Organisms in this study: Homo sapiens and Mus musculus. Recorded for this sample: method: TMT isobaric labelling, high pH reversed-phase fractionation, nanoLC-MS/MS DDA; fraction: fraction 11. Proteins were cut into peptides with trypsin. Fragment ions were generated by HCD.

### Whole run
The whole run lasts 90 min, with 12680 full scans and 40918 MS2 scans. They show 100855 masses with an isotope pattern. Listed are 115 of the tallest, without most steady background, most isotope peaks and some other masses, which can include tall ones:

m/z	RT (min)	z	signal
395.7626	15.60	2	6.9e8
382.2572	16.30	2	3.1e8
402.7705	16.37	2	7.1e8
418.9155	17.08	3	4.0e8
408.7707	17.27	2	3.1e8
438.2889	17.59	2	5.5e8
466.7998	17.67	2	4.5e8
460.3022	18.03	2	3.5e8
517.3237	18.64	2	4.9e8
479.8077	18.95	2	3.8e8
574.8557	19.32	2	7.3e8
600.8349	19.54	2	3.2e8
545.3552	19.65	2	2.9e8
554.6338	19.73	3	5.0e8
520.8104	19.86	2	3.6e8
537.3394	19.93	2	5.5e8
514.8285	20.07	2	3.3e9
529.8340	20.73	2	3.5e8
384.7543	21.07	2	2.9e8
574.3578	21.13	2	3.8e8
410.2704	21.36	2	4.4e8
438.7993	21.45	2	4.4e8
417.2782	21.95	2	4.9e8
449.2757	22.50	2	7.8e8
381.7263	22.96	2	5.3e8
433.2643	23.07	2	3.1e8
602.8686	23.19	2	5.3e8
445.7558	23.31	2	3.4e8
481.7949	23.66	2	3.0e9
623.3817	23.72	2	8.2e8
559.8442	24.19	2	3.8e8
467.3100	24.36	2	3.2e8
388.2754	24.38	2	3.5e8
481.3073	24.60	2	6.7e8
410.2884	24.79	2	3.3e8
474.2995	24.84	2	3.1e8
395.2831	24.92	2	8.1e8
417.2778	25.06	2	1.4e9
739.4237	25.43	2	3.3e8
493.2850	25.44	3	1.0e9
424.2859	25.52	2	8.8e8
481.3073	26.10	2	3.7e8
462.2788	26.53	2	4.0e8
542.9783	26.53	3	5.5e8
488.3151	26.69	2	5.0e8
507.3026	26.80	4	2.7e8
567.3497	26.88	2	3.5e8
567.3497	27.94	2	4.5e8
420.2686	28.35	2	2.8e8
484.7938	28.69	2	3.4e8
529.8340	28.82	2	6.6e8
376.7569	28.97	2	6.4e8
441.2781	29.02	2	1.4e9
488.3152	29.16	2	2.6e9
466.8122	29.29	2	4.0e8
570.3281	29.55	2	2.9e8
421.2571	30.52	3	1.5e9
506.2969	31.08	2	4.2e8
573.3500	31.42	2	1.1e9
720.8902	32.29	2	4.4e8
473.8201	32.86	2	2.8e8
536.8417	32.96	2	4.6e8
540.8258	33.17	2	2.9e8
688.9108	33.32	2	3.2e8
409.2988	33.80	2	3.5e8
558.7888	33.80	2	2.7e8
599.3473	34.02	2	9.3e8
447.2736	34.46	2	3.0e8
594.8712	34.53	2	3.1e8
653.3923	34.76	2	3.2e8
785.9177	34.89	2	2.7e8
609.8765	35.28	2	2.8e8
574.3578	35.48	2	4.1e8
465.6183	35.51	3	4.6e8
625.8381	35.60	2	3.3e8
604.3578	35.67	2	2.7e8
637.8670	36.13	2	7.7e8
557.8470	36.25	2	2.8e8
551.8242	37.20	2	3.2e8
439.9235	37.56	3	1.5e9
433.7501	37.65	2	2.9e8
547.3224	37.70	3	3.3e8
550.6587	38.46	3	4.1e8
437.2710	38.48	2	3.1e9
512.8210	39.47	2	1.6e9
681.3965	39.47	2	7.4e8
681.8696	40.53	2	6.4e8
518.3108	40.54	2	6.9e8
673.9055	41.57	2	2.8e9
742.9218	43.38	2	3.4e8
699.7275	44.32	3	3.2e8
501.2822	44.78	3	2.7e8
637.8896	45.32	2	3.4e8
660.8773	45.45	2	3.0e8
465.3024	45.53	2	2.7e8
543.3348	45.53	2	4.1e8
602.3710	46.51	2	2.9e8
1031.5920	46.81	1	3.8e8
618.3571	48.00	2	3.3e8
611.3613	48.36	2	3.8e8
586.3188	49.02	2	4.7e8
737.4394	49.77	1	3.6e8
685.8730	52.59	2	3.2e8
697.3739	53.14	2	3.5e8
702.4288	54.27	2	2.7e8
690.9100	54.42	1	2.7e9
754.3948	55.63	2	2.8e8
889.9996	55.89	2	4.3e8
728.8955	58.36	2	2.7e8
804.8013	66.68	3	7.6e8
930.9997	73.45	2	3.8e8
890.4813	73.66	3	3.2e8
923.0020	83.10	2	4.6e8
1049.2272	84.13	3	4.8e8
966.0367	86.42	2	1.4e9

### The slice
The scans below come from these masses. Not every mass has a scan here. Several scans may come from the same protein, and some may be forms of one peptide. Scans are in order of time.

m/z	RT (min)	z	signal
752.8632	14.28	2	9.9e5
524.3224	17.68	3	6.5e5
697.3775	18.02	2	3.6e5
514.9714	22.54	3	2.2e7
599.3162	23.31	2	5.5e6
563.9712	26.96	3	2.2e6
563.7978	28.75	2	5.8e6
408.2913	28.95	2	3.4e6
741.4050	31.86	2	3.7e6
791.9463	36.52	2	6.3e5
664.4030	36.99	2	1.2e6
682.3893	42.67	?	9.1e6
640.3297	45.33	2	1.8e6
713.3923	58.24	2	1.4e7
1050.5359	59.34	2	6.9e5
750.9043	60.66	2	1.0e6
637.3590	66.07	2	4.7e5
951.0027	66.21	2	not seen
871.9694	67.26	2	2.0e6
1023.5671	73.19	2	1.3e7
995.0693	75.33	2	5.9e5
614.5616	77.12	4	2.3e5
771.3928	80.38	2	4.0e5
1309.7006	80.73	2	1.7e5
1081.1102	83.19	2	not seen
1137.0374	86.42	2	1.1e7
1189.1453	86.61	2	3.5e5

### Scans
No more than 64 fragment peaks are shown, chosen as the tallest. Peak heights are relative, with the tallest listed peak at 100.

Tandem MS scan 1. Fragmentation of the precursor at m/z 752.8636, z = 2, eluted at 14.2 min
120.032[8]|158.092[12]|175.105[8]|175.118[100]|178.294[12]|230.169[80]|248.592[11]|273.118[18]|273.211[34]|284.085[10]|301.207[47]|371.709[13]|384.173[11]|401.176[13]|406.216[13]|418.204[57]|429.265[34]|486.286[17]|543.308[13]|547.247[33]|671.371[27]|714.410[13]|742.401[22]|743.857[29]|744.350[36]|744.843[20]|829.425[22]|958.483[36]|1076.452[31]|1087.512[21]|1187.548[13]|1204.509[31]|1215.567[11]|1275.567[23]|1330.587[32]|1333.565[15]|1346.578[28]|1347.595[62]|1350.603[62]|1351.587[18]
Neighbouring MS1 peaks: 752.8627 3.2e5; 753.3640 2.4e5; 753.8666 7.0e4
Proposed sequence: (tmt)-AQGGQASEEGADR, 99%
Fragment assignments: 175.118 (y(1)), 230.169 (whole tag), 418.204 (y(4)), 301.207 (b(1)), 744.350 (precursor-NH3²⁺), 958.483 (b(8)), 429.265 (b(2)), 273.211 (a(1)), 547.247 (y(5)), 1330.587 (b(12)), 1076.452 (y(11)), 1204.509 (y(12)), 743.857 (precursor-H2O²⁺), 671.371 (b(5)), 829.425 (b(7)), 742.401 (b(6)), 1087.512 (b(9)), 273.118 (y(2)-NH3), 486.286 (b(3)), 543.308 (b(4)), 714.410 (a(6)), 401.176 (y(4)-NH3), 158.092 (y(1)-NH3), 1215.567 (b(11))

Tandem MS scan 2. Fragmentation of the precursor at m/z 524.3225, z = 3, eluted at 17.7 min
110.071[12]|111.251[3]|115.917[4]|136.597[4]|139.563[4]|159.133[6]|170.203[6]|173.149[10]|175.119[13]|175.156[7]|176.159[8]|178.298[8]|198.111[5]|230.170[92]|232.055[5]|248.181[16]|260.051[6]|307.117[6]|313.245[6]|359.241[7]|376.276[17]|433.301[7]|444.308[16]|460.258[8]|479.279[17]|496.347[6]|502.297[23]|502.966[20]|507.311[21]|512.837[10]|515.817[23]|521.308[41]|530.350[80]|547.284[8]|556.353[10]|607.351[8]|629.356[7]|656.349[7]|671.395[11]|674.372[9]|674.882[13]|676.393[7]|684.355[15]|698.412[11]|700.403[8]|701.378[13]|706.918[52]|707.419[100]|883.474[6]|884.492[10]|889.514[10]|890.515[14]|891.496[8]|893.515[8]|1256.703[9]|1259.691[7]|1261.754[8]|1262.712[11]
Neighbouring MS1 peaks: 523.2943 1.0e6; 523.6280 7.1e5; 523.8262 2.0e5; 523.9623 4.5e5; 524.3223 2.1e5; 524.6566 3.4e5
Proposed sequence: (tmt)-TESHK(tmt)PGK(tmt), 99%
Fragment assignments: 230.170 (whole tag), 530.350 (y(3)), 521.308 (b(5)²⁺), 376.276 (y(1)), 444.308 (y(4)²⁺), 684.355 (b(4)), 110.071 (imm H), 556.353 (y(6)²⁺), 512.837 (y(5)²⁺), 460.258 (b(2)), 433.301 (y(2))

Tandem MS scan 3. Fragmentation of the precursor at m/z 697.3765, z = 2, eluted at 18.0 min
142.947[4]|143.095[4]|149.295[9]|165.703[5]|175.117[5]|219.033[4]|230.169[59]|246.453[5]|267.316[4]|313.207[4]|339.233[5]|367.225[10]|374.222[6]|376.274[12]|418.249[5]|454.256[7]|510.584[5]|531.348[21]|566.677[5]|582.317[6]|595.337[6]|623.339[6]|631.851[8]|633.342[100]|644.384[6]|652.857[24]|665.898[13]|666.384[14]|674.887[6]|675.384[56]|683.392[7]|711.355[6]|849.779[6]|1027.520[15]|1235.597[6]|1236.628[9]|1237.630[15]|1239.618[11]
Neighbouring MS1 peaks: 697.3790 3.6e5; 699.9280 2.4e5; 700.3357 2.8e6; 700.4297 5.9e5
Proposed sequence: (tmt)-HSGAESGYK(tmt), 90%
Fragment assignments: 230.169 (whole tag), 1027.520 (y(8)), 376.274 (y(1)), 367.225 (b(1)), 683.392 (y(4)), 454.256 (b(2)), 711.355 (b(5)), 582.317 (b(4)), 339.233 (a(1))

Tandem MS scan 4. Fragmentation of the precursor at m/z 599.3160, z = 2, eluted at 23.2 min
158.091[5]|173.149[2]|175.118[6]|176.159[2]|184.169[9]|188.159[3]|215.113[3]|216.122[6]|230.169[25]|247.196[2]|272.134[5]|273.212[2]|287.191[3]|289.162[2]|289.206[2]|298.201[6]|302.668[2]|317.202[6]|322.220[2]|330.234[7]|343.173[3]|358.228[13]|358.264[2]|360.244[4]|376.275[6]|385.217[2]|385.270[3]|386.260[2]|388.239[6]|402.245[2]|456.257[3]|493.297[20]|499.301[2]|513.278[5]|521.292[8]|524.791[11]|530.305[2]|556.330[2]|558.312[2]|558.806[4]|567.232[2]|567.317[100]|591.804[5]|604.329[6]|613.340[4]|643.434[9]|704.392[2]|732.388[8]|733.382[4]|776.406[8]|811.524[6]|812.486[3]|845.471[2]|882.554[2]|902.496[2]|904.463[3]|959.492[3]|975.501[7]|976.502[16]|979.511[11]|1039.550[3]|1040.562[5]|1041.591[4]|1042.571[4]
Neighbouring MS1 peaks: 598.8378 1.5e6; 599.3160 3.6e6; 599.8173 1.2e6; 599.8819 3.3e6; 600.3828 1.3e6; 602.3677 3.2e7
Proposed sequence: (tmt)-QYM(ox)QLGGR, 99%
Fragment assignments: 567.317 (precursor-CH4SO²⁺), 230.169 (whole tag), 493.297 (a(2)), 358.228 (b(1)), 776.406 (y(7)-CH4SO), 732.388 (b(4)-CH4SO), 521.292 (b(2)), 330.234 (a(1)), 175.118 (y(1)), 604.329 (b(3)-CH4SO), 158.091 (y(1)-NH3), 513.278 (y(5)-NH3), 272.134 (y(3)-NH3), 613.340 (y(6)-CH4SO), 215.113 (y(2)-NH3), 845.471 (b(5)-CH4SO), 289.162 (y(3)), 530.305 (y(5)), 402.245 (y(4)), 902.496 (b(6)-CH4SO), 385.217 (y(4)-NH3)

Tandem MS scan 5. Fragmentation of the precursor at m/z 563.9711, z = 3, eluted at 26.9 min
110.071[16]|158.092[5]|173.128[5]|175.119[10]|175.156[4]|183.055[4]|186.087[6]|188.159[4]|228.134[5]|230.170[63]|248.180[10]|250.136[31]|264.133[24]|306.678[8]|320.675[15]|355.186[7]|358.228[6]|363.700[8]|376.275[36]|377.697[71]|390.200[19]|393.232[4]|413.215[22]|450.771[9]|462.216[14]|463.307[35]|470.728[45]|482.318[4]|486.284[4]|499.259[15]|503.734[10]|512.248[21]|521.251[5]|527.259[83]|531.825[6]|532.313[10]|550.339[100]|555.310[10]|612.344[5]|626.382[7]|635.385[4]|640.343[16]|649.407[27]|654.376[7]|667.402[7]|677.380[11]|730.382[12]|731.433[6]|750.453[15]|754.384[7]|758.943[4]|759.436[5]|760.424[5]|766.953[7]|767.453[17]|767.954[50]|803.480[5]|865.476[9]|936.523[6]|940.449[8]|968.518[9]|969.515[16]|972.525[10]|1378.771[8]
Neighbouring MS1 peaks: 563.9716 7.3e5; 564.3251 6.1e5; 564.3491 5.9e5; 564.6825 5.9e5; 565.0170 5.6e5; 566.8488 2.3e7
Proposed sequence: (tmt)-C(cam)HLNADTVSSK(tmt), 99%
Fragment assignments: 550.339 (y(3)), 527.259 (b(2)), 377.697 (b(4)²⁺), 230.170 (whole tag), 470.728 (b(6)²⁺), 376.275 (y(1)), 463.307 (y(2)), 649.407 (y(4)), 264.133 (b(2)²⁺), 413.215 (b(5)²⁺), 512.248 (b(7)-H2O²⁺), 390.200 (b(1)), 640.343 (b(3)), 110.071 (imm H), 750.453 (y(5)), 499.259 (a(2)), 320.675 (b(3)²⁺), 462.216 (b(6)-NH3²⁺), 865.476 (y(6)), 940.449 (b(6)), 754.384 (b(4)), 186.087 (NA internal), 936.523 (y(7)), 521.251 (b(7)²⁺), 228.134 (LN internal), 612.344 (a(3)), 158.092 (NA-CO internal)

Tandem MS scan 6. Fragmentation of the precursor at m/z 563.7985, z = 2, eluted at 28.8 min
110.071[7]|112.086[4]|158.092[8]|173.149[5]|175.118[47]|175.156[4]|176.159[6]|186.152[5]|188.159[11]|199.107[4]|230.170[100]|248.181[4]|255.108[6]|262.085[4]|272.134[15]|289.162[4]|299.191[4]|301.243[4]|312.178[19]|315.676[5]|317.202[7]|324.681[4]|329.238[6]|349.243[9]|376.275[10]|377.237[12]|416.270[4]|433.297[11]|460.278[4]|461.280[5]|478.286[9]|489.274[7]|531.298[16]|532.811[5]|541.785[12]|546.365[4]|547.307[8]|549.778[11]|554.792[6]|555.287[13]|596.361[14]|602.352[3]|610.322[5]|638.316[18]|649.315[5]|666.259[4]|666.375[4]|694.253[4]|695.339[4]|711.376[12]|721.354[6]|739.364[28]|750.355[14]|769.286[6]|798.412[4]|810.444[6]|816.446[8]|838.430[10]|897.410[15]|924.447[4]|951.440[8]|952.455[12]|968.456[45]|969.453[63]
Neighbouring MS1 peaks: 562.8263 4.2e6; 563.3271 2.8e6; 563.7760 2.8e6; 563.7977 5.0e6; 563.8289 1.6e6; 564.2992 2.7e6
Proposed sequence: (tmt)-FTC(cam)TVNR, 99%
Fragment assignments: 230.170 (whole tag), 175.118 (y(1)), 739.364 (b(4)), 638.316 (b(3)), 272.134 (y(2)-NH3), 750.355 (y(6)), 555.287 (precursor-NH3²⁺), 377.237 (b(1)), 838.430 (b(5)), 478.286 (b(2)), 349.243 (a(1)), 158.092 (y(1)-NH3), 489.274 (y(4)), 721.354 (b(4)-H2O), 554.792 (precursor-H2O²⁺), 649.315 (y(5)), 610.322 (a(3)), 460.278 (b(2)-H2O), 112.086 (imm R-NH3), 289.162 (y(2))

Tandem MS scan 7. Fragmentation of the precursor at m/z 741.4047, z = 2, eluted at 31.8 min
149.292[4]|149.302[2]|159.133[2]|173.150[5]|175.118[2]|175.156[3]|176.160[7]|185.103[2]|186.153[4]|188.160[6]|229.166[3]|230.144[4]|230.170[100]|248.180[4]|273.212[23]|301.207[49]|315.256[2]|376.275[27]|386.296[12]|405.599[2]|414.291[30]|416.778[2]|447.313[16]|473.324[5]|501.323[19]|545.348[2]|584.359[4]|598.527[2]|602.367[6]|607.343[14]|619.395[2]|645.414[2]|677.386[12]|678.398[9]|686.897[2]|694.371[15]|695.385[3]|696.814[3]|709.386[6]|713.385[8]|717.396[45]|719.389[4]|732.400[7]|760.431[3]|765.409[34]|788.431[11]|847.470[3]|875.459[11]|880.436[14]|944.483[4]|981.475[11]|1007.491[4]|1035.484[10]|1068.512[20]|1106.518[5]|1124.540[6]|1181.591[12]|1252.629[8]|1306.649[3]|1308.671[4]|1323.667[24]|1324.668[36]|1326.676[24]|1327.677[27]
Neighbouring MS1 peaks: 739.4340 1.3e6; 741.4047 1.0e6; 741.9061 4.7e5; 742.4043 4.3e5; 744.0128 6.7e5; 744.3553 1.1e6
Proposed sequence: (tmt)-ALSTDASC(cam)AK(tmt), 99%
Fragment assignments: 230.170 (whole tag), 301.207 (b(1)), 717.396 (b(5)), 765.409 (y(5)), 414.291 (b(2)), 376.275 (y(1)), 273.212 (a(1)), 1068.512 (y(8)), 501.323 (b(3)), 447.313 (y(2)), 694.371 (y(4)), 607.343 (y(3)), 880.436 (y(6)), 386.296 (a(2)), 1181.591 (y(9)), 788.431 (b(6)), 875.459 (b(7)), 981.475 (y(7)), 1035.484 (b(8)), 732.400 (precursor-H2O²⁺), 602.367 (b(4)), 473.324 (a(3)), 1106.518 (b(9)), 584.359 (b(4)-H2O), 1007.491 (a(8)), 847.470 (a(7))

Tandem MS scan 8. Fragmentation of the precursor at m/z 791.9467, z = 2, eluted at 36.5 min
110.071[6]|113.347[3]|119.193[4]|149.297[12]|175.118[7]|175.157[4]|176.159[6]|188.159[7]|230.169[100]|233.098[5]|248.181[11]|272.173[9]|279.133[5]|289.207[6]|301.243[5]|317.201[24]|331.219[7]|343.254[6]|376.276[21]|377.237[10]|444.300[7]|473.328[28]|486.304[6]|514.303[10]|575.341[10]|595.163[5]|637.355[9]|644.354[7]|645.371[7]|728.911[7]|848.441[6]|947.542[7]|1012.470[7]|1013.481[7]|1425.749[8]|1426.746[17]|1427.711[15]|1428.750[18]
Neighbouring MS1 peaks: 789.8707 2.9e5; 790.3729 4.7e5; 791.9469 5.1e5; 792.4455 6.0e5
Proposed sequence: none found

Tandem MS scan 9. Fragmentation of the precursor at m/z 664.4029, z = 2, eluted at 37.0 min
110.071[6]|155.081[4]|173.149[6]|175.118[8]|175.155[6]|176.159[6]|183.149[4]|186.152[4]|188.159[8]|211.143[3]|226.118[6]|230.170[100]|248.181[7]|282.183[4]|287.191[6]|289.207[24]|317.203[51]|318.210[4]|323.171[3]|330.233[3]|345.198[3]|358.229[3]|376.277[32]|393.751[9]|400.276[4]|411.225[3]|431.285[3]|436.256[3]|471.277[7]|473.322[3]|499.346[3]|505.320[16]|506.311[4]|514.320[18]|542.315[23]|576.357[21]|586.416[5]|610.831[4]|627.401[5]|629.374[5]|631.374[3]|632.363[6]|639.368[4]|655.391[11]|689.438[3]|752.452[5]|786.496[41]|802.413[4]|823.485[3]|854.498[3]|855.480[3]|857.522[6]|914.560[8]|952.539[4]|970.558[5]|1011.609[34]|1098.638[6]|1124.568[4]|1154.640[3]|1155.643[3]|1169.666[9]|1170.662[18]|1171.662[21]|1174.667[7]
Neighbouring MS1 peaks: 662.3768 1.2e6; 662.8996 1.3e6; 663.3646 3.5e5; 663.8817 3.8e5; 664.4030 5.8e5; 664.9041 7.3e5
Proposed sequence: (tmt)-SPGAPLAEK(tmt), 99%
Fragment assignments: 230.170 (whole tag), 317.203 (b(1)), 786.496 (y(5)), 1011.609 (y(8)), 376.277 (y(1)), 289.207 (a(1)), 542.315 (b(4)), 576.357 (y(3)), 514.320 (a(4)), 505.320 (y(2)), 393.751 (y(5)²⁺), 914.560 (y(7)), 471.277 (b(3)), 226.118 (PGA internal), 857.522 (y(6)), 752.452 (b(6)), 952.539 (b(8)), 639.368 (b(5)), 282.183 (APL internal), 506.311 (y(8)²⁺), 183.149 (PL-CO internal), 155.081 (PG internal), 823.485 (b(7)), 436.256 (PGAPL internal), 211.143 (PL internal), 411.225 (PLAE internal), 689.438 (y(4)), 323.171 (PGAP internal)

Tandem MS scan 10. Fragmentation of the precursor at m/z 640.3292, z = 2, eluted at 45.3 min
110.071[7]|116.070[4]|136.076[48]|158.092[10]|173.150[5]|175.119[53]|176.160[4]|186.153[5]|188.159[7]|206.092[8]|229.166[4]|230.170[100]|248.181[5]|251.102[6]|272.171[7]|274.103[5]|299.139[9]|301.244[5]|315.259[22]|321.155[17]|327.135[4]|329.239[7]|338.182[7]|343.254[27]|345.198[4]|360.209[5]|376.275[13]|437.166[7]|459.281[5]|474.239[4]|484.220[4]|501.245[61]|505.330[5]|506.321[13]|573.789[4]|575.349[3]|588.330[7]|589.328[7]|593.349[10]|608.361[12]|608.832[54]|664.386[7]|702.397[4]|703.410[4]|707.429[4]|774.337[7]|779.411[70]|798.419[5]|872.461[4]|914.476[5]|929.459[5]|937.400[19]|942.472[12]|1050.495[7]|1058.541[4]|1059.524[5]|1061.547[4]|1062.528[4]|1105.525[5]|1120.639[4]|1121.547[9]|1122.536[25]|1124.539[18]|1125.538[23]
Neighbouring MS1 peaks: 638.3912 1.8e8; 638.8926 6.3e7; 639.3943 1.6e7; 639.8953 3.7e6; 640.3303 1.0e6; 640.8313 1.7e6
Proposed sequence: (tmt)-IYSADYYR, 99%
Fragment assignments: 230.170 (whole tag), 779.411 (b(5)), 501.245 (y(3)), 175.119 (y(1)), 136.076 (imm Y), 343.254 (b(1)), 315.259 (a(1)), 937.400 (y(7)), 321.155 (y(2)-NH3), 506.321 (b(2)), 942.472 (b(6)), 593.349 (b(3)), 158.092 (y(1)-NH3), 299.139 (YY-CO internal), 437.166 (YSAD internal), 664.386 (b(4)), 774.337 (y(6)), 338.182 (y(2)), 251.102 (YS internal), 914.476 (a(6)), 274.103 (SAD internal), 484.220 (y(3)-NH3), 327.135 (YY internal)

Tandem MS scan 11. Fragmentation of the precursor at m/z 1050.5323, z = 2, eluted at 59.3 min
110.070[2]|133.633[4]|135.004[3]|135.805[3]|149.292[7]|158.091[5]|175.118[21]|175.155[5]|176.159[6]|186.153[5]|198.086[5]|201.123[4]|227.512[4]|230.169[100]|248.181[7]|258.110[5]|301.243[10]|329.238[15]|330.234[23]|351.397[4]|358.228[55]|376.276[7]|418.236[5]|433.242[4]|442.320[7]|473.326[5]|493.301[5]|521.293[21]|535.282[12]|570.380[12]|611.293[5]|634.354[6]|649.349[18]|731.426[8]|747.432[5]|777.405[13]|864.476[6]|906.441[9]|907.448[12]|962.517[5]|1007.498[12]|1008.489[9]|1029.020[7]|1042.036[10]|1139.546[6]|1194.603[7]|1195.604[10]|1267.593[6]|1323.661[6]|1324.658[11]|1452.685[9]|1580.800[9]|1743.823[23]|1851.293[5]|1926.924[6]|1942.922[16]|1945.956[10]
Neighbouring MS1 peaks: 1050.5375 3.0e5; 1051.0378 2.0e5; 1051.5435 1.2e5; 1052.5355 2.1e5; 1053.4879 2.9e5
Proposed sequence: (tmt)-QYQQETMQSLVTATSR, 99%
Fragment assignments: 230.169 (whole tag), 358.228 (b(1)), 330.234 (a(1)), 175.118 (y(1)), 521.293 (b(2)), 649.349 (b(3)), 777.405 (b(4)), 1007.498 (b(6)), 535.282 (y(5)), 1042.036 (precursor-NH3²⁺), 1195.604 (y(11)+i), 906.441 (b(5)), 1194.603 (y(11)), 1323.661 (y(12)), 634.354 (y(6)), 493.301 (a(2)), 747.432 (y(7)), 962.517 (y(9)), 158.091 (y(1)-NH3)

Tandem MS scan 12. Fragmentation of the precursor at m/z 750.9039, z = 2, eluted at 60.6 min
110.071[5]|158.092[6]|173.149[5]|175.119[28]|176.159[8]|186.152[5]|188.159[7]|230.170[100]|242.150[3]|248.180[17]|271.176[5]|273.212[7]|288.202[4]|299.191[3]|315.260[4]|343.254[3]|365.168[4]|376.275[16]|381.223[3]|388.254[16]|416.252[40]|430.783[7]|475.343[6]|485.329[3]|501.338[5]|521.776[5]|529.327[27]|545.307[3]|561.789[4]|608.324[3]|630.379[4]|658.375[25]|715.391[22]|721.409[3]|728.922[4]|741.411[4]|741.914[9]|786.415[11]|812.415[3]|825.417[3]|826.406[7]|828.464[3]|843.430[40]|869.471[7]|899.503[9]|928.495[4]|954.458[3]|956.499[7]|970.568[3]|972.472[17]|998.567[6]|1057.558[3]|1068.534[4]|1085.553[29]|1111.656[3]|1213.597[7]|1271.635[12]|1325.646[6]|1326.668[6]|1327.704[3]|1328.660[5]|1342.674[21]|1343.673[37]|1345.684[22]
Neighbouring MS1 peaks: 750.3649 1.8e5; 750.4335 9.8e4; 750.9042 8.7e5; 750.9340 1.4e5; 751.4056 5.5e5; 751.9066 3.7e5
Proposed sequence: (tmt)-WLEGPGSEQLR, 99%
Fragment assignments: 230.170 (whole tag), 416.252 (b(1)), 843.430 (y(8)), 1085.553 (b(8)), 175.119 (y(1)), 529.327 (b(2)), 658.375 (b(3)), 715.391 (b(4)), 972.472 (y(9)), 388.254 (a(1)), 786.415 (y(7)), 826.406 (y(8)-NH3), 869.471 (b(6)), 956.499 (b(7)), 1213.597 (b(9)), 158.092 (y(1)-NH3), 1326.668 (b(10)), 501.338 (a(2)), 271.176 (y(2)-NH3), 288.202 (y(2)), 630.379 (a(3)), 1068.534 (y(10)-NH3), 825.417 (y(8)-H2O), 954.458 (y(9)-H2O), 242.150 (QL internal), 545.307 (y(4))

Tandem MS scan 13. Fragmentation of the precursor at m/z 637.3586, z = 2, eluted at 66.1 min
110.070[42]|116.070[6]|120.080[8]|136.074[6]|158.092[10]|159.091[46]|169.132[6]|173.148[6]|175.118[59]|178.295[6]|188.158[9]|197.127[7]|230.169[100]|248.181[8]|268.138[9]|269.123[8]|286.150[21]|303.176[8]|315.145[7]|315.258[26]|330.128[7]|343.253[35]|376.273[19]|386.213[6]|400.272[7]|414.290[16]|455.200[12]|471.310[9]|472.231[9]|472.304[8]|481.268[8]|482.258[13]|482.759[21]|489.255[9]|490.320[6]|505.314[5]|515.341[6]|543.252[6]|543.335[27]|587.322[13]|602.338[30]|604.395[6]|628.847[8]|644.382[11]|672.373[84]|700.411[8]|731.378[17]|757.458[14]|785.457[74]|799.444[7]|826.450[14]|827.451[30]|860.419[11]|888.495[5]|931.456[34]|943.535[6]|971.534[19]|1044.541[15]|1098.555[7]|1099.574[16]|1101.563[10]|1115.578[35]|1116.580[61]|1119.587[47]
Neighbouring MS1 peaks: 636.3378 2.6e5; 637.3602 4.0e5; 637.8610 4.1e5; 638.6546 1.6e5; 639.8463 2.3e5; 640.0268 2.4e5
Proposed sequence: (tmt)-LAEELWQR, 99%
Fragment assignments: 230.169 (whole tag), 672.373 (b(4)), 785.457 (b(5)), 175.118 (y(1)), 159.091 (imm W), 343.253 (b(1)), 931.456 (y(7)), 602.338 (y(4)), 543.335 (b(3)), 315.258 (a(1)), 286.150 (y(2)-NH3), 971.534 (b(6)), 731.378 (y(5)), 414.290 (b(2)), 757.458 (a(5)), 644.382 (a(4)), 860.419 (y(6)), 158.092 (y(1)-NH3), 472.231 (y(3)-NH3), 489.255 (y(3)), 303.176 (y(2)), 628.847 (precursor-NH3²⁺), 315.145 (WQ internal), 330.128 (AEE internal), 943.535 (a(6)), 515.341 (a(3))

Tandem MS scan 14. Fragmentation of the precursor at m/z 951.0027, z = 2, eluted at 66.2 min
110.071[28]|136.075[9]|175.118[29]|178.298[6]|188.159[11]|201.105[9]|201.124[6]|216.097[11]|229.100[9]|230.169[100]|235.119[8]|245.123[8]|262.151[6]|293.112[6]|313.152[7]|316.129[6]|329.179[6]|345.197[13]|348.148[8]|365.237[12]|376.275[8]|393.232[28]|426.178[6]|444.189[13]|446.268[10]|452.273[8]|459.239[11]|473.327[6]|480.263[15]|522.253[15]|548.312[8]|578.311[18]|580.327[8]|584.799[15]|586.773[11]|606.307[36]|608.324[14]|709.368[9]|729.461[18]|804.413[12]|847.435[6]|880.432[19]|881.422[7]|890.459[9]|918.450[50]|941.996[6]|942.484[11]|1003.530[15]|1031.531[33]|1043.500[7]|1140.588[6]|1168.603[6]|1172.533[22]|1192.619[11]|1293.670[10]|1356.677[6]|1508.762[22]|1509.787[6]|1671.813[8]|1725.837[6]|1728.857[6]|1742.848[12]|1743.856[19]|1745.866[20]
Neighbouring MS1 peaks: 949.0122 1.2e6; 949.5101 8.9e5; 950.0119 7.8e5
Proposed sequence: (tmt)-YSQTGNYELAVALSR, 99%
Fragment assignments: 230.169 (whole tag), 175.118 (y(1)), 393.232 (b(1)), 1172.533 (b(8)), 1508.762 (y(14)), 880.432 (b(6)), 729.461 (y(7)), 480.263 (b(2)), 608.324 (b(3)), 365.237 (y(7)²⁺), 942.484 (precursor-NH3²⁺), 1192.619 (y(11)), 446.268 (y(4)), 1293.670 (y(12)), 136.075 (imm Y), 709.368 (b(4)), 245.123 (y(2)-NH3), 452.273 (a(2)), 580.327 (a(3)), 1043.500 (b(7)), 262.151 (y(2)), 1356.677 (b(10)), 941.996 (precursor-H2O²⁺)

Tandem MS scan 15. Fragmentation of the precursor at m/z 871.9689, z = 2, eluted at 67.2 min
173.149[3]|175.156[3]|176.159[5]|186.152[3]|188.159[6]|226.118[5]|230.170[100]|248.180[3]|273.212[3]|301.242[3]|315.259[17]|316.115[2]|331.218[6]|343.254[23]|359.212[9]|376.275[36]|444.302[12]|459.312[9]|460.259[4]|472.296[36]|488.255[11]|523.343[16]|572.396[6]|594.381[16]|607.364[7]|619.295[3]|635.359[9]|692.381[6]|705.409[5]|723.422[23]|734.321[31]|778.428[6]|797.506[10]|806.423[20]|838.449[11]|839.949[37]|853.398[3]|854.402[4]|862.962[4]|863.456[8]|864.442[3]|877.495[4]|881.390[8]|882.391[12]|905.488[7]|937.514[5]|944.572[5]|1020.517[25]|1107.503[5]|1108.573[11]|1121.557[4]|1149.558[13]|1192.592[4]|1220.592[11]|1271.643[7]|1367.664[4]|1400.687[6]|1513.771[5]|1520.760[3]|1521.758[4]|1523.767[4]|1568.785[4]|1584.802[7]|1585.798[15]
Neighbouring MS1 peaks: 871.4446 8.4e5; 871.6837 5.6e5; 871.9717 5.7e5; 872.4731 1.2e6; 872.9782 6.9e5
Proposed sequence: (tmt)-LEYGNVDEAFK(tmt), 99%
Fragment assignments: 230.170 (whole tag), 472.296 (b(2)), 376.275 (y(1)), 1020.517 (b(7)), 343.254 (b(1)), 723.422 (y(4)), 806.423 (b(5)), 315.259 (a(1)), 523.343 (y(2)), 594.381 (y(3)), 1149.558 (b(8)), 444.302 (a(2)), 838.449 (y(5)), 1220.592 (b(9)), 1108.573 (y(8)), 635.359 (b(3)), 863.456 (precursor-NH3²⁺), 607.364 (a(3)), 905.488 (b(6)), 1271.643 (y(9)), 692.381 (b(4)), 1400.687 (y(10)), 778.428 (a(5)), 705.409 (y(4)-H2O), 937.514 (y(6)), 1121.557 (a(8)), 877.495 (a(6)), 460.259 (y(6)-H2O²⁺), 862.962 (precursor-H2O²⁺), 1367.664 (b(10)), 316.115 (DEA internal)

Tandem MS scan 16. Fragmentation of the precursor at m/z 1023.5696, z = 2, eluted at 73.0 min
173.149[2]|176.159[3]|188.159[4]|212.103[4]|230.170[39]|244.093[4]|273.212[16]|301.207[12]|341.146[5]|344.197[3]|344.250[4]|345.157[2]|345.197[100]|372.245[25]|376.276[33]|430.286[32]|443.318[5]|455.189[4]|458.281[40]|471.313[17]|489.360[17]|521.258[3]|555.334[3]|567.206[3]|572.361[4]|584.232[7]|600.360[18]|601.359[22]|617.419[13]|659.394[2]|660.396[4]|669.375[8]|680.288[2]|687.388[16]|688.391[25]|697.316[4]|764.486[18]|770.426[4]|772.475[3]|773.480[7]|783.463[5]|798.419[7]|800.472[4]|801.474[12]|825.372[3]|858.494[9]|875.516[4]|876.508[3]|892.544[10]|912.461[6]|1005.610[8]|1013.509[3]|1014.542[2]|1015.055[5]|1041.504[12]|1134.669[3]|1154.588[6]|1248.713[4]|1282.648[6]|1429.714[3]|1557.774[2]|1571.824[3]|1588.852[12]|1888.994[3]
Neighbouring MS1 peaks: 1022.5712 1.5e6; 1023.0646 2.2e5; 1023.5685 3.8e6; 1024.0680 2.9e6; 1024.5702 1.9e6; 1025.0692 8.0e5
Proposed sequence: (tmt)-DIPNENELQFQIK(tmt), 99%
Fragment assignments: 345.197 (b(1)), 458.281 (b(2)), 230.170 (whole tag), 376.276 (y(1)), 430.286 (a(2)), 764.486 (y(4)), 489.360 (y(2)), 617.419 (y(3)), 1041.504 (b(7)), 1588.852 (y(11)), 892.544 (y(5)), 669.375 (b(4)), 798.419 (b(5)), 584.232 (PNENE internal), 1282.648 (b(9)), 912.461 (b(6)), 1154.588 (b(8)), 341.146 (PNE internal), 1015.055 (precursor-NH3²⁺), 875.516 (y(5)-NH3), 697.316 (PNENEL internal), 212.103 (PN internal), 455.189 (PNEN internal), 770.426 (a(5)), 244.093 (NE internal), 1248.713 (y(8)), 1013.509 (a(7)), 555.334 (b(3)), 1429.714 (b(10)), 1571.824 (y(11)-NH3), 1134.669 (y(7)), 1557.774 (b(11))

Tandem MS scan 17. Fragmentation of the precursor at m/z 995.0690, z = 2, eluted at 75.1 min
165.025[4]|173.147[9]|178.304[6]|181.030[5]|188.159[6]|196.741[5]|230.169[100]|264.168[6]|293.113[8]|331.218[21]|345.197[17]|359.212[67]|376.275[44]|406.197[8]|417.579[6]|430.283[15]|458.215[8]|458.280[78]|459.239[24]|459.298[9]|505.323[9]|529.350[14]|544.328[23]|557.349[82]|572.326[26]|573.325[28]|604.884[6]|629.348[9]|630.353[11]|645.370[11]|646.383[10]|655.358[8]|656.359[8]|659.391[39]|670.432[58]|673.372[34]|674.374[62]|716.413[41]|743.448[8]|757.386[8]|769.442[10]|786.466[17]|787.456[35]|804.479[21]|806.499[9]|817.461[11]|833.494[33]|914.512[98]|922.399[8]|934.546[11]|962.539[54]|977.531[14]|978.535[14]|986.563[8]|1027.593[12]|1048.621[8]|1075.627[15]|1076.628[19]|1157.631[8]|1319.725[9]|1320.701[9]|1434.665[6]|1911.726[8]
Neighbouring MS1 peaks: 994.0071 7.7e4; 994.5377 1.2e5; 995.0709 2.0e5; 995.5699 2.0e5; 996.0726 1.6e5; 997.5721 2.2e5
Proposed sequence: (tmt)-EVVLYEIPTGPGEK(tmt), 99%
Fragment assignments: 230.169 (whole tag), 914.512 (y(7)), 557.349 (b(3)), 458.280 (b(2)), 359.212 (b(1)), 670.432 (b(4)), 962.539 (b(6)), 376.275 (y(1)), 716.413 (y(5)), 659.391 (y(4)), 833.494 (b(5)), 544.328 (y(3)-H2O), 331.218 (a(1)), 1076.628 (b(7)+i), 430.283 (a(2)), 1075.627 (b(7)), 529.350 (a(3)), 1027.593 (y(8)), 934.546 (a(6)), 817.461 (y(6)), 986.563 (precursor-NH3²⁺), 293.113 (YE internal), 406.197 (LYE internal)

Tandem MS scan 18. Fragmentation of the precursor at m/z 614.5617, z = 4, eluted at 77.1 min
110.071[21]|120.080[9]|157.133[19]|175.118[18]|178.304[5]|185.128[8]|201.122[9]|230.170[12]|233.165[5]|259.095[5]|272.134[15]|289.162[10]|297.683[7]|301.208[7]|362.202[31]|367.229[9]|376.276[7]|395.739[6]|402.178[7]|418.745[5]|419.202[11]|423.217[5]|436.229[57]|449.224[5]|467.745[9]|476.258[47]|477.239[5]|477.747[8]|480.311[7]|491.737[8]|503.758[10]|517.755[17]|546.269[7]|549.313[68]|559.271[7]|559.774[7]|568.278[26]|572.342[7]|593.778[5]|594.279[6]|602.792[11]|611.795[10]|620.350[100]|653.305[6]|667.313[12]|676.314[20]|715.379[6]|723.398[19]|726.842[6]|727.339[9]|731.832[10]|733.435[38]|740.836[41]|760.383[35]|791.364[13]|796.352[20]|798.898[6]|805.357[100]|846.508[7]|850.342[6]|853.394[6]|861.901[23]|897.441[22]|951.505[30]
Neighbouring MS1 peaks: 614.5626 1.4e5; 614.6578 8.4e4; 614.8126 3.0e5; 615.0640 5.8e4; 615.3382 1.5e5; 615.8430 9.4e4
Proposed sequence: (tmt)-AVMNDHHTSEEELLAIFNR, 99%
Fragment assignments: 805.357 (b(12)²⁺), 620.350 (y(5)), 549.313 (y(4)), 436.229 (y(3)), 740.836 (b(11)²⁺), 733.435 (y(6)), 760.383 (b(5)), 568.278 (b(8)²⁺), 861.901 (b(13)²⁺), 897.441 (b(6)), 110.071 (imm H), 676.314 (b(10)²⁺), 796.352 (b(12)-H2O²⁺), 157.133 (LA-CO internal), 175.118 (y(1)), 517.755 (b(7)²⁺), 272.134 (y(2)-NH3), 667.313 (b(10)-H2O²⁺), 230.170 (whole tag), 602.792 (b(9)-H2O²⁺), 419.202 (y(3)-NH3), 611.795 (b(9)²⁺), 289.162 (y(2)), 731.832 (b(11)-H2O²⁺), 120.080 (imm F), 185.128 (LA internal), 559.774 (b(8)-H2O²⁺+i), 301.208 (b(1)), 559.271 (b(8)-H2O²⁺), 853.394 (b(13)-NH3²⁺), 449.224 (b(6)²⁺)

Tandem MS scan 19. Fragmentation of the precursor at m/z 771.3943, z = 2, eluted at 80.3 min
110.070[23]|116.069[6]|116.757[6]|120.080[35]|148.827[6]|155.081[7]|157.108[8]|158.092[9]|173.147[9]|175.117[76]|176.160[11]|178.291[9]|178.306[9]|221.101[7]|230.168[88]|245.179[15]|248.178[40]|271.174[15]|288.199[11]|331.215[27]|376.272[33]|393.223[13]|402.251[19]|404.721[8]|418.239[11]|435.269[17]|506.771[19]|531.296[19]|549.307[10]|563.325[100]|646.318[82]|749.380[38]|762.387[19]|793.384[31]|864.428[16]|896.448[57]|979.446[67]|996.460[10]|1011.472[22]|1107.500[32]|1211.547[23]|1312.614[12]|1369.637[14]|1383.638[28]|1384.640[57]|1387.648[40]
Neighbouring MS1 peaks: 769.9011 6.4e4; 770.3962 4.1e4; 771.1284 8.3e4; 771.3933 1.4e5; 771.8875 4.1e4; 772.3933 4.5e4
Proposed sequence: (tmt)-TAEDFADQFLR, 99%
Fragment assignments: 563.325 (y(4)), 230.168 (whole tag), 646.318 (b(4)), 175.117 (y(1)), 979.446 (b(7)), 896.448 (y(7)), 749.380 (y(6)), 120.080 (imm F), 1107.500 (b(8)), 793.384 (b(5)), 331.215 (b(1)), 1211.547 (y(10)), 1011.472 (y(8)), 762.387 (precursor-H2O²⁺), 531.296 (b(3)), 402.251 (b(2)), 435.269 (y(3)), 864.428 (b(6)), 271.174 (y(2)-NH3), 288.199 (y(2)), 418.239 (y(3)-NH3), 158.092 (y(1)-NH3), 157.108 (y(1)-H2O)

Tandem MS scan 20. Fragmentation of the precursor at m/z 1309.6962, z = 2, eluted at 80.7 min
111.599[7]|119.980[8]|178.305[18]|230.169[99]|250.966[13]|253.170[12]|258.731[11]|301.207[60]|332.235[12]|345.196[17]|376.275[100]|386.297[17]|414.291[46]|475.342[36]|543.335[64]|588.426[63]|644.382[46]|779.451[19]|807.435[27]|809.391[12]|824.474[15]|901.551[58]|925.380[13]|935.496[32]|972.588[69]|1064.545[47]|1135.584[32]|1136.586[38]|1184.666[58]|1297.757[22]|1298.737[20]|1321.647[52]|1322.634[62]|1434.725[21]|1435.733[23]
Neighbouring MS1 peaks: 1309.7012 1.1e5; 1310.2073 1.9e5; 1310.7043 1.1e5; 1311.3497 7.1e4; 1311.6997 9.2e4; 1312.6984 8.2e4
Proposed sequence: (tmt)-AIETYQEAADLPDAPTDLVK(tmt), 99%
Fragment assignments: 376.275 (y(1)), 230.169 (whole tag), 972.588 (y(7)), 543.335 (b(3)), 588.426 (y(3)), 301.207 (b(1)), 901.551 (y(6)), 1184.666 (y(9)), 1321.647 (b(10)), 1064.545 (b(7)), 644.382 (b(4)), 414.291 (b(2)), 1136.586 (b(8)+i), 475.342 (y(2)), 935.496 (b(6)), 1135.584 (b(8)), 807.435 (b(5)), 1435.733 (b(11)+i), 1297.757 (y(10)), 1434.725 (b(11)), 779.451 (a(5)), 386.297 (a(2))

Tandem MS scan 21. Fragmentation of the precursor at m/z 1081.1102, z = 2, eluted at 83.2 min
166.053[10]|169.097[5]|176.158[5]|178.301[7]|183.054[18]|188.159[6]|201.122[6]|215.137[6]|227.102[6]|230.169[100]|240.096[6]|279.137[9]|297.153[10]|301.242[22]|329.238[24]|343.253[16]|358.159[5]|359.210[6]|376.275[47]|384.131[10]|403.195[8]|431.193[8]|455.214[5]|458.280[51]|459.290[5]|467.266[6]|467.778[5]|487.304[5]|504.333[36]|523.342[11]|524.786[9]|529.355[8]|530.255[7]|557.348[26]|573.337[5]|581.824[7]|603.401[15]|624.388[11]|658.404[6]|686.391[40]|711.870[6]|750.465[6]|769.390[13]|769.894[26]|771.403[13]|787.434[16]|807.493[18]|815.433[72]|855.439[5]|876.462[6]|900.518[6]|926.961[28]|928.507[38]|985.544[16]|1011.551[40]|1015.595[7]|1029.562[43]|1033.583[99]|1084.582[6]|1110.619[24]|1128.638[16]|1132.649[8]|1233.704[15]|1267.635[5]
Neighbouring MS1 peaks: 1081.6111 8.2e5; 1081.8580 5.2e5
Proposed sequence: (tmt)-VEVEEITVPEGFVQK(tmt), 99%
Fragment assignments: 230.169 (whole tag), 1033.583 (y(7)), 815.433 (b(5)), 458.280 (b(2)), 376.275 (y(1)), 1029.562 (b(7)), 1011.551 (b(7)-H2O), 686.391 (b(4)), 504.333 (y(2)), 557.348 (b(3)), 1110.619 (b(8)-H2O), 329.238 (b(1)), 301.242 (a(1)), 807.493 (y(5)), 787.434 (a(5)), 1128.638 (b(8)), 1233.704 (y(9)), 603.401 (y(3)), 1132.649 (y(8)), 431.193 (PEGF internal), 529.355 (a(3)), 227.102 (PE internal), 201.122 (TV internal), 215.137 (IT internal), 750.465 (y(4)), 358.159 (EVE internal), 487.304 (y(2)-NH3)

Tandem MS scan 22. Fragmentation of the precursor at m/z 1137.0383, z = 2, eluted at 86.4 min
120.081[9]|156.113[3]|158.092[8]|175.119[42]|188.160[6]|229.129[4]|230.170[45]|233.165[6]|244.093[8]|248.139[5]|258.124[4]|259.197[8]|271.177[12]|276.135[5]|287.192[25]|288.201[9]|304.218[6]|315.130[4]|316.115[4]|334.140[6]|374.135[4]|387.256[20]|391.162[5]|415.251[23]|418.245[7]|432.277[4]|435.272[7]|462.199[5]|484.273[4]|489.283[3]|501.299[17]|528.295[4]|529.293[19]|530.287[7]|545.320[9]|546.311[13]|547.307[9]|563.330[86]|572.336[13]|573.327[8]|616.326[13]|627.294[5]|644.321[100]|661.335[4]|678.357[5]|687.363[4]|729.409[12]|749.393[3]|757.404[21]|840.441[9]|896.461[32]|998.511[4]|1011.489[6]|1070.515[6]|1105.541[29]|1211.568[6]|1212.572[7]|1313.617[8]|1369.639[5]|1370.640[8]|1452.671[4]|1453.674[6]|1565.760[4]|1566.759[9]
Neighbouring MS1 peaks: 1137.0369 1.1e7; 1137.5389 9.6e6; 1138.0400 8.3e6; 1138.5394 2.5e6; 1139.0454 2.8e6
Against scan 19, the neutral mass is about 731.29 Da heavier. Recurring here: that scan's y(1), y(2), y(3), y(4), y(6), y(7), y(8) and y(10).
Proposed sequence: (tmt)-GQNDLM(ox)GTAEDFADQFLR, 99%
Fragment assignments: 644.321 (b(4)), 563.330 (y(4)), 230.170 (whole tag), 175.119 (y(1)), 896.461 (y(7)), 287.192 (b(1)), 415.251 (b(2)), 757.404 (b(5)), 387.256 (a(2)), 529.293 (b(3)), 501.299 (a(3)), 616.326 (a(4)), 271.177 (y(2)-NH3), 729.409 (a(5)), 120.081 (imm F), 545.320 (y(4)-H2O), 288.201 (y(2)), 840.441 (b(6)-CH4SO), 259.197 (a(1)), 244.093 (DQ internal), 158.092 (y(1)-NH3), 1313.617 (b(11)-CH4SO), 435.272 (y(3)), 1212.572 (y(10)+i), 418.245 (y(3)-NH3), 1453.674 (y(13)-CH4SO+i), 334.140 (DFA internal), 1011.489 (y(8)), 1211.568 (y(10)), 627.294 (b(4)-NH3), 678.357 (y(5)), 248.139 (QF-CO internal), 1369.639 (y(12)), 462.199 (FADQ internal), 276.135 (QF internal), 391.162 (DQF internal), 661.335 (y(5)-NH3), 316.115 (AED internal), 315.130 (ADQ internal), 998.511 (b(8)-CH4SO), 1565.760 (y(14)-CH4SO), 1452.671 (y(13)-CH4SO), 749.393 (y(6))

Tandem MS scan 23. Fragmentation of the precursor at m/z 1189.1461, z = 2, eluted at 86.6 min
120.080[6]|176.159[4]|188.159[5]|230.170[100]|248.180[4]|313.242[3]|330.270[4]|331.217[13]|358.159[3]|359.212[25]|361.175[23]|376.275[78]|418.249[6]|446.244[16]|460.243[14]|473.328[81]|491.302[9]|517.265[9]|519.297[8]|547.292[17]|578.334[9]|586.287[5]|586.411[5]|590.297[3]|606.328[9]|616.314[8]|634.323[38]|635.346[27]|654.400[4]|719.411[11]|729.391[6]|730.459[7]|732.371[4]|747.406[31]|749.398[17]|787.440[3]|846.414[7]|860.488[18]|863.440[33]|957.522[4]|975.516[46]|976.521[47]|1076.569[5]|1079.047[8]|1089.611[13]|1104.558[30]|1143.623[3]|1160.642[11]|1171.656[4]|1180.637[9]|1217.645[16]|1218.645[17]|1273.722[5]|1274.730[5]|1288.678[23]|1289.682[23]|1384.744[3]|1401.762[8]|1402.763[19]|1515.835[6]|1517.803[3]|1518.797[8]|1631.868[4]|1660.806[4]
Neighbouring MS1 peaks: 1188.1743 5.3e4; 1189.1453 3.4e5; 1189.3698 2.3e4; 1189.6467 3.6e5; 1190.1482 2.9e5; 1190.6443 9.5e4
Proposed sequence: (tmt)-ESTSLLDELALINNGSDK(tmt), 99%
Fragment assignments: 230.170 (whole tag), 376.275 (y(1)), 976.521 (y(7)), 975.516 (b(7)), 634.323 (b(4)), 863.440 (y(6)), 747.406 (b(5)), 1104.558 (b(8)), 359.212 (b(1)), 1289.682 (b(10)+i), 1288.678 (b(10)), 1402.763 (y(11)), 860.488 (b(6)), 749.398 (y(5)), 547.292 (b(3)), 1218.645 (b(9)+i), 1217.645 (b(9)), 446.244 (b(2)), 331.217 (a(1)), 1089.611 (y(8)), 1160.642 (y(9)), 719.411 (a(5)), 578.334 (y(3)), 491.302 (y(2)), 1180.637 (precursor-NH3²⁺), 606.328 (a(4)), 519.297 (a(3)), 1401.762 (b(11)), 616.314 (b(4)-H2O), 846.414 (y(6)-NH3), 729.391 (b(5)-H2O), 418.249 (a(2)), 1274.730 (y(10)+i), 1076.569 (a(8)), 1273.722 (y(10)), 732.371 (y(5)-NH3), 1517.803 (y(12)), 358.159 (LDE internal), 1143.623 (y(9)-NH3)

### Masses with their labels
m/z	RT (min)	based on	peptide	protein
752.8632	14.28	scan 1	(tmt)-AQGGQASEEGADR	Lyar
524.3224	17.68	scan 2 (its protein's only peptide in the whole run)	(tmt)-TESHK(tmt)PGK(tmt)	H2ac21 (rests on one peptide)
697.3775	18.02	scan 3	(tmt)-HSGAESGYK(tmt)	Lyar
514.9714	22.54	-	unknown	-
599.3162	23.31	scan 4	(tmt)-QYM(ox)QLGGR	Surf4
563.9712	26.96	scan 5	(tmt)-C(cam)HLNADTVSSK(tmt)	Ap2b1
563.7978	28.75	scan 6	(tmt)-FTC(cam)TVNR	Ap1g1
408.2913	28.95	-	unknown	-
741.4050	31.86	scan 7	(tmt)-ALSTDASC(cam)AK(tmt)	Epha4
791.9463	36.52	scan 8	unknown	-
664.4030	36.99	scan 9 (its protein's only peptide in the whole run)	(tmt)-SPGAPLAEK(tmt)	Wdr90 (rests on one peptide)
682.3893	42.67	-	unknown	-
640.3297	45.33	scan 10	(tmt)-IYSADYYR	Ror1
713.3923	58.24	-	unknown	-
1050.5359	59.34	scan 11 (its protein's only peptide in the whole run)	(tmt)-QYQQETMQSLVTATSR	Slc35e2a (rests on one peptide)
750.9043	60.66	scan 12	(tmt)-WLEGPGSEQLR	Sestd1
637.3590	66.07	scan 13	(tmt)-LAEELWQR	Vars2
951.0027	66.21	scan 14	(tmt)-YSQTGNYELAVALSR	Ddost
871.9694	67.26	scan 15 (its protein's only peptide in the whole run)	(tmt)-LEYGNVDEAFK(tmt)	AOX1 (rests on one peptide)
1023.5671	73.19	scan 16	(tmt)-DIPNENELQFQIK(tmt)	Ap2b1
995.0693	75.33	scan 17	(tmt)-EVVLYEIPTGPGEK(tmt)	Vars2
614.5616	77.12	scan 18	(tmt)-AVMNDHHTSEEELLAIFNR	Lyar
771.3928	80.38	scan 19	(tmt)-TAEDFADQFLR	Surf4
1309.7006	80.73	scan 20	(tmt)-AIETYQEAADLPDAPTDLVK(tmt)	Asph
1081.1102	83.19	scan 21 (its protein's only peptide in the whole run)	(tmt)-VEVEEITVPEGFVQK(tmt)	Fcsk (rests on one peptide)
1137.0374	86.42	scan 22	(tmt)-GQNDLM(ox)GTAEDFADQFLR	Surf4
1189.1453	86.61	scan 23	(tmt)-ESTSLLDELALINNGSDK(tmt)	Sestd1

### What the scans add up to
- Scans 1, 3 and 18: 3 peptides of Cell growth-regulating nucleolar protein (Lyar, Q08288). These scans cover residues 247-259, 284-292 and 351-369 of its 388 residues.
- Scans 4, 19 and 22: 3 peptides of Surfeit locus protein 4 (Surf4, Q64310). These scans cover residues 2-19 and 155-162 of its 269 residues.
- Scans 5 and 16: 2 peptides of AP-2 complex subunit beta (Ap2b1, Q9DBG3). These scans cover residues 843-855 and 857-867 of its 937 residues.
- Scans 12 and 23: 2 peptides of SEC14 domain and spectrin repeat-containing protein 1 (Sestd1, Q80UK0). These scans cover residues 169-186 and 287-297 of its 696 residues.
- Scans 13 and 17: 2 peptides of Valine--tRNA ligase, mitochondrial (Vars2, Q3U2A8). These scans cover residues 80-93 and 861-868 of its 1060 residues.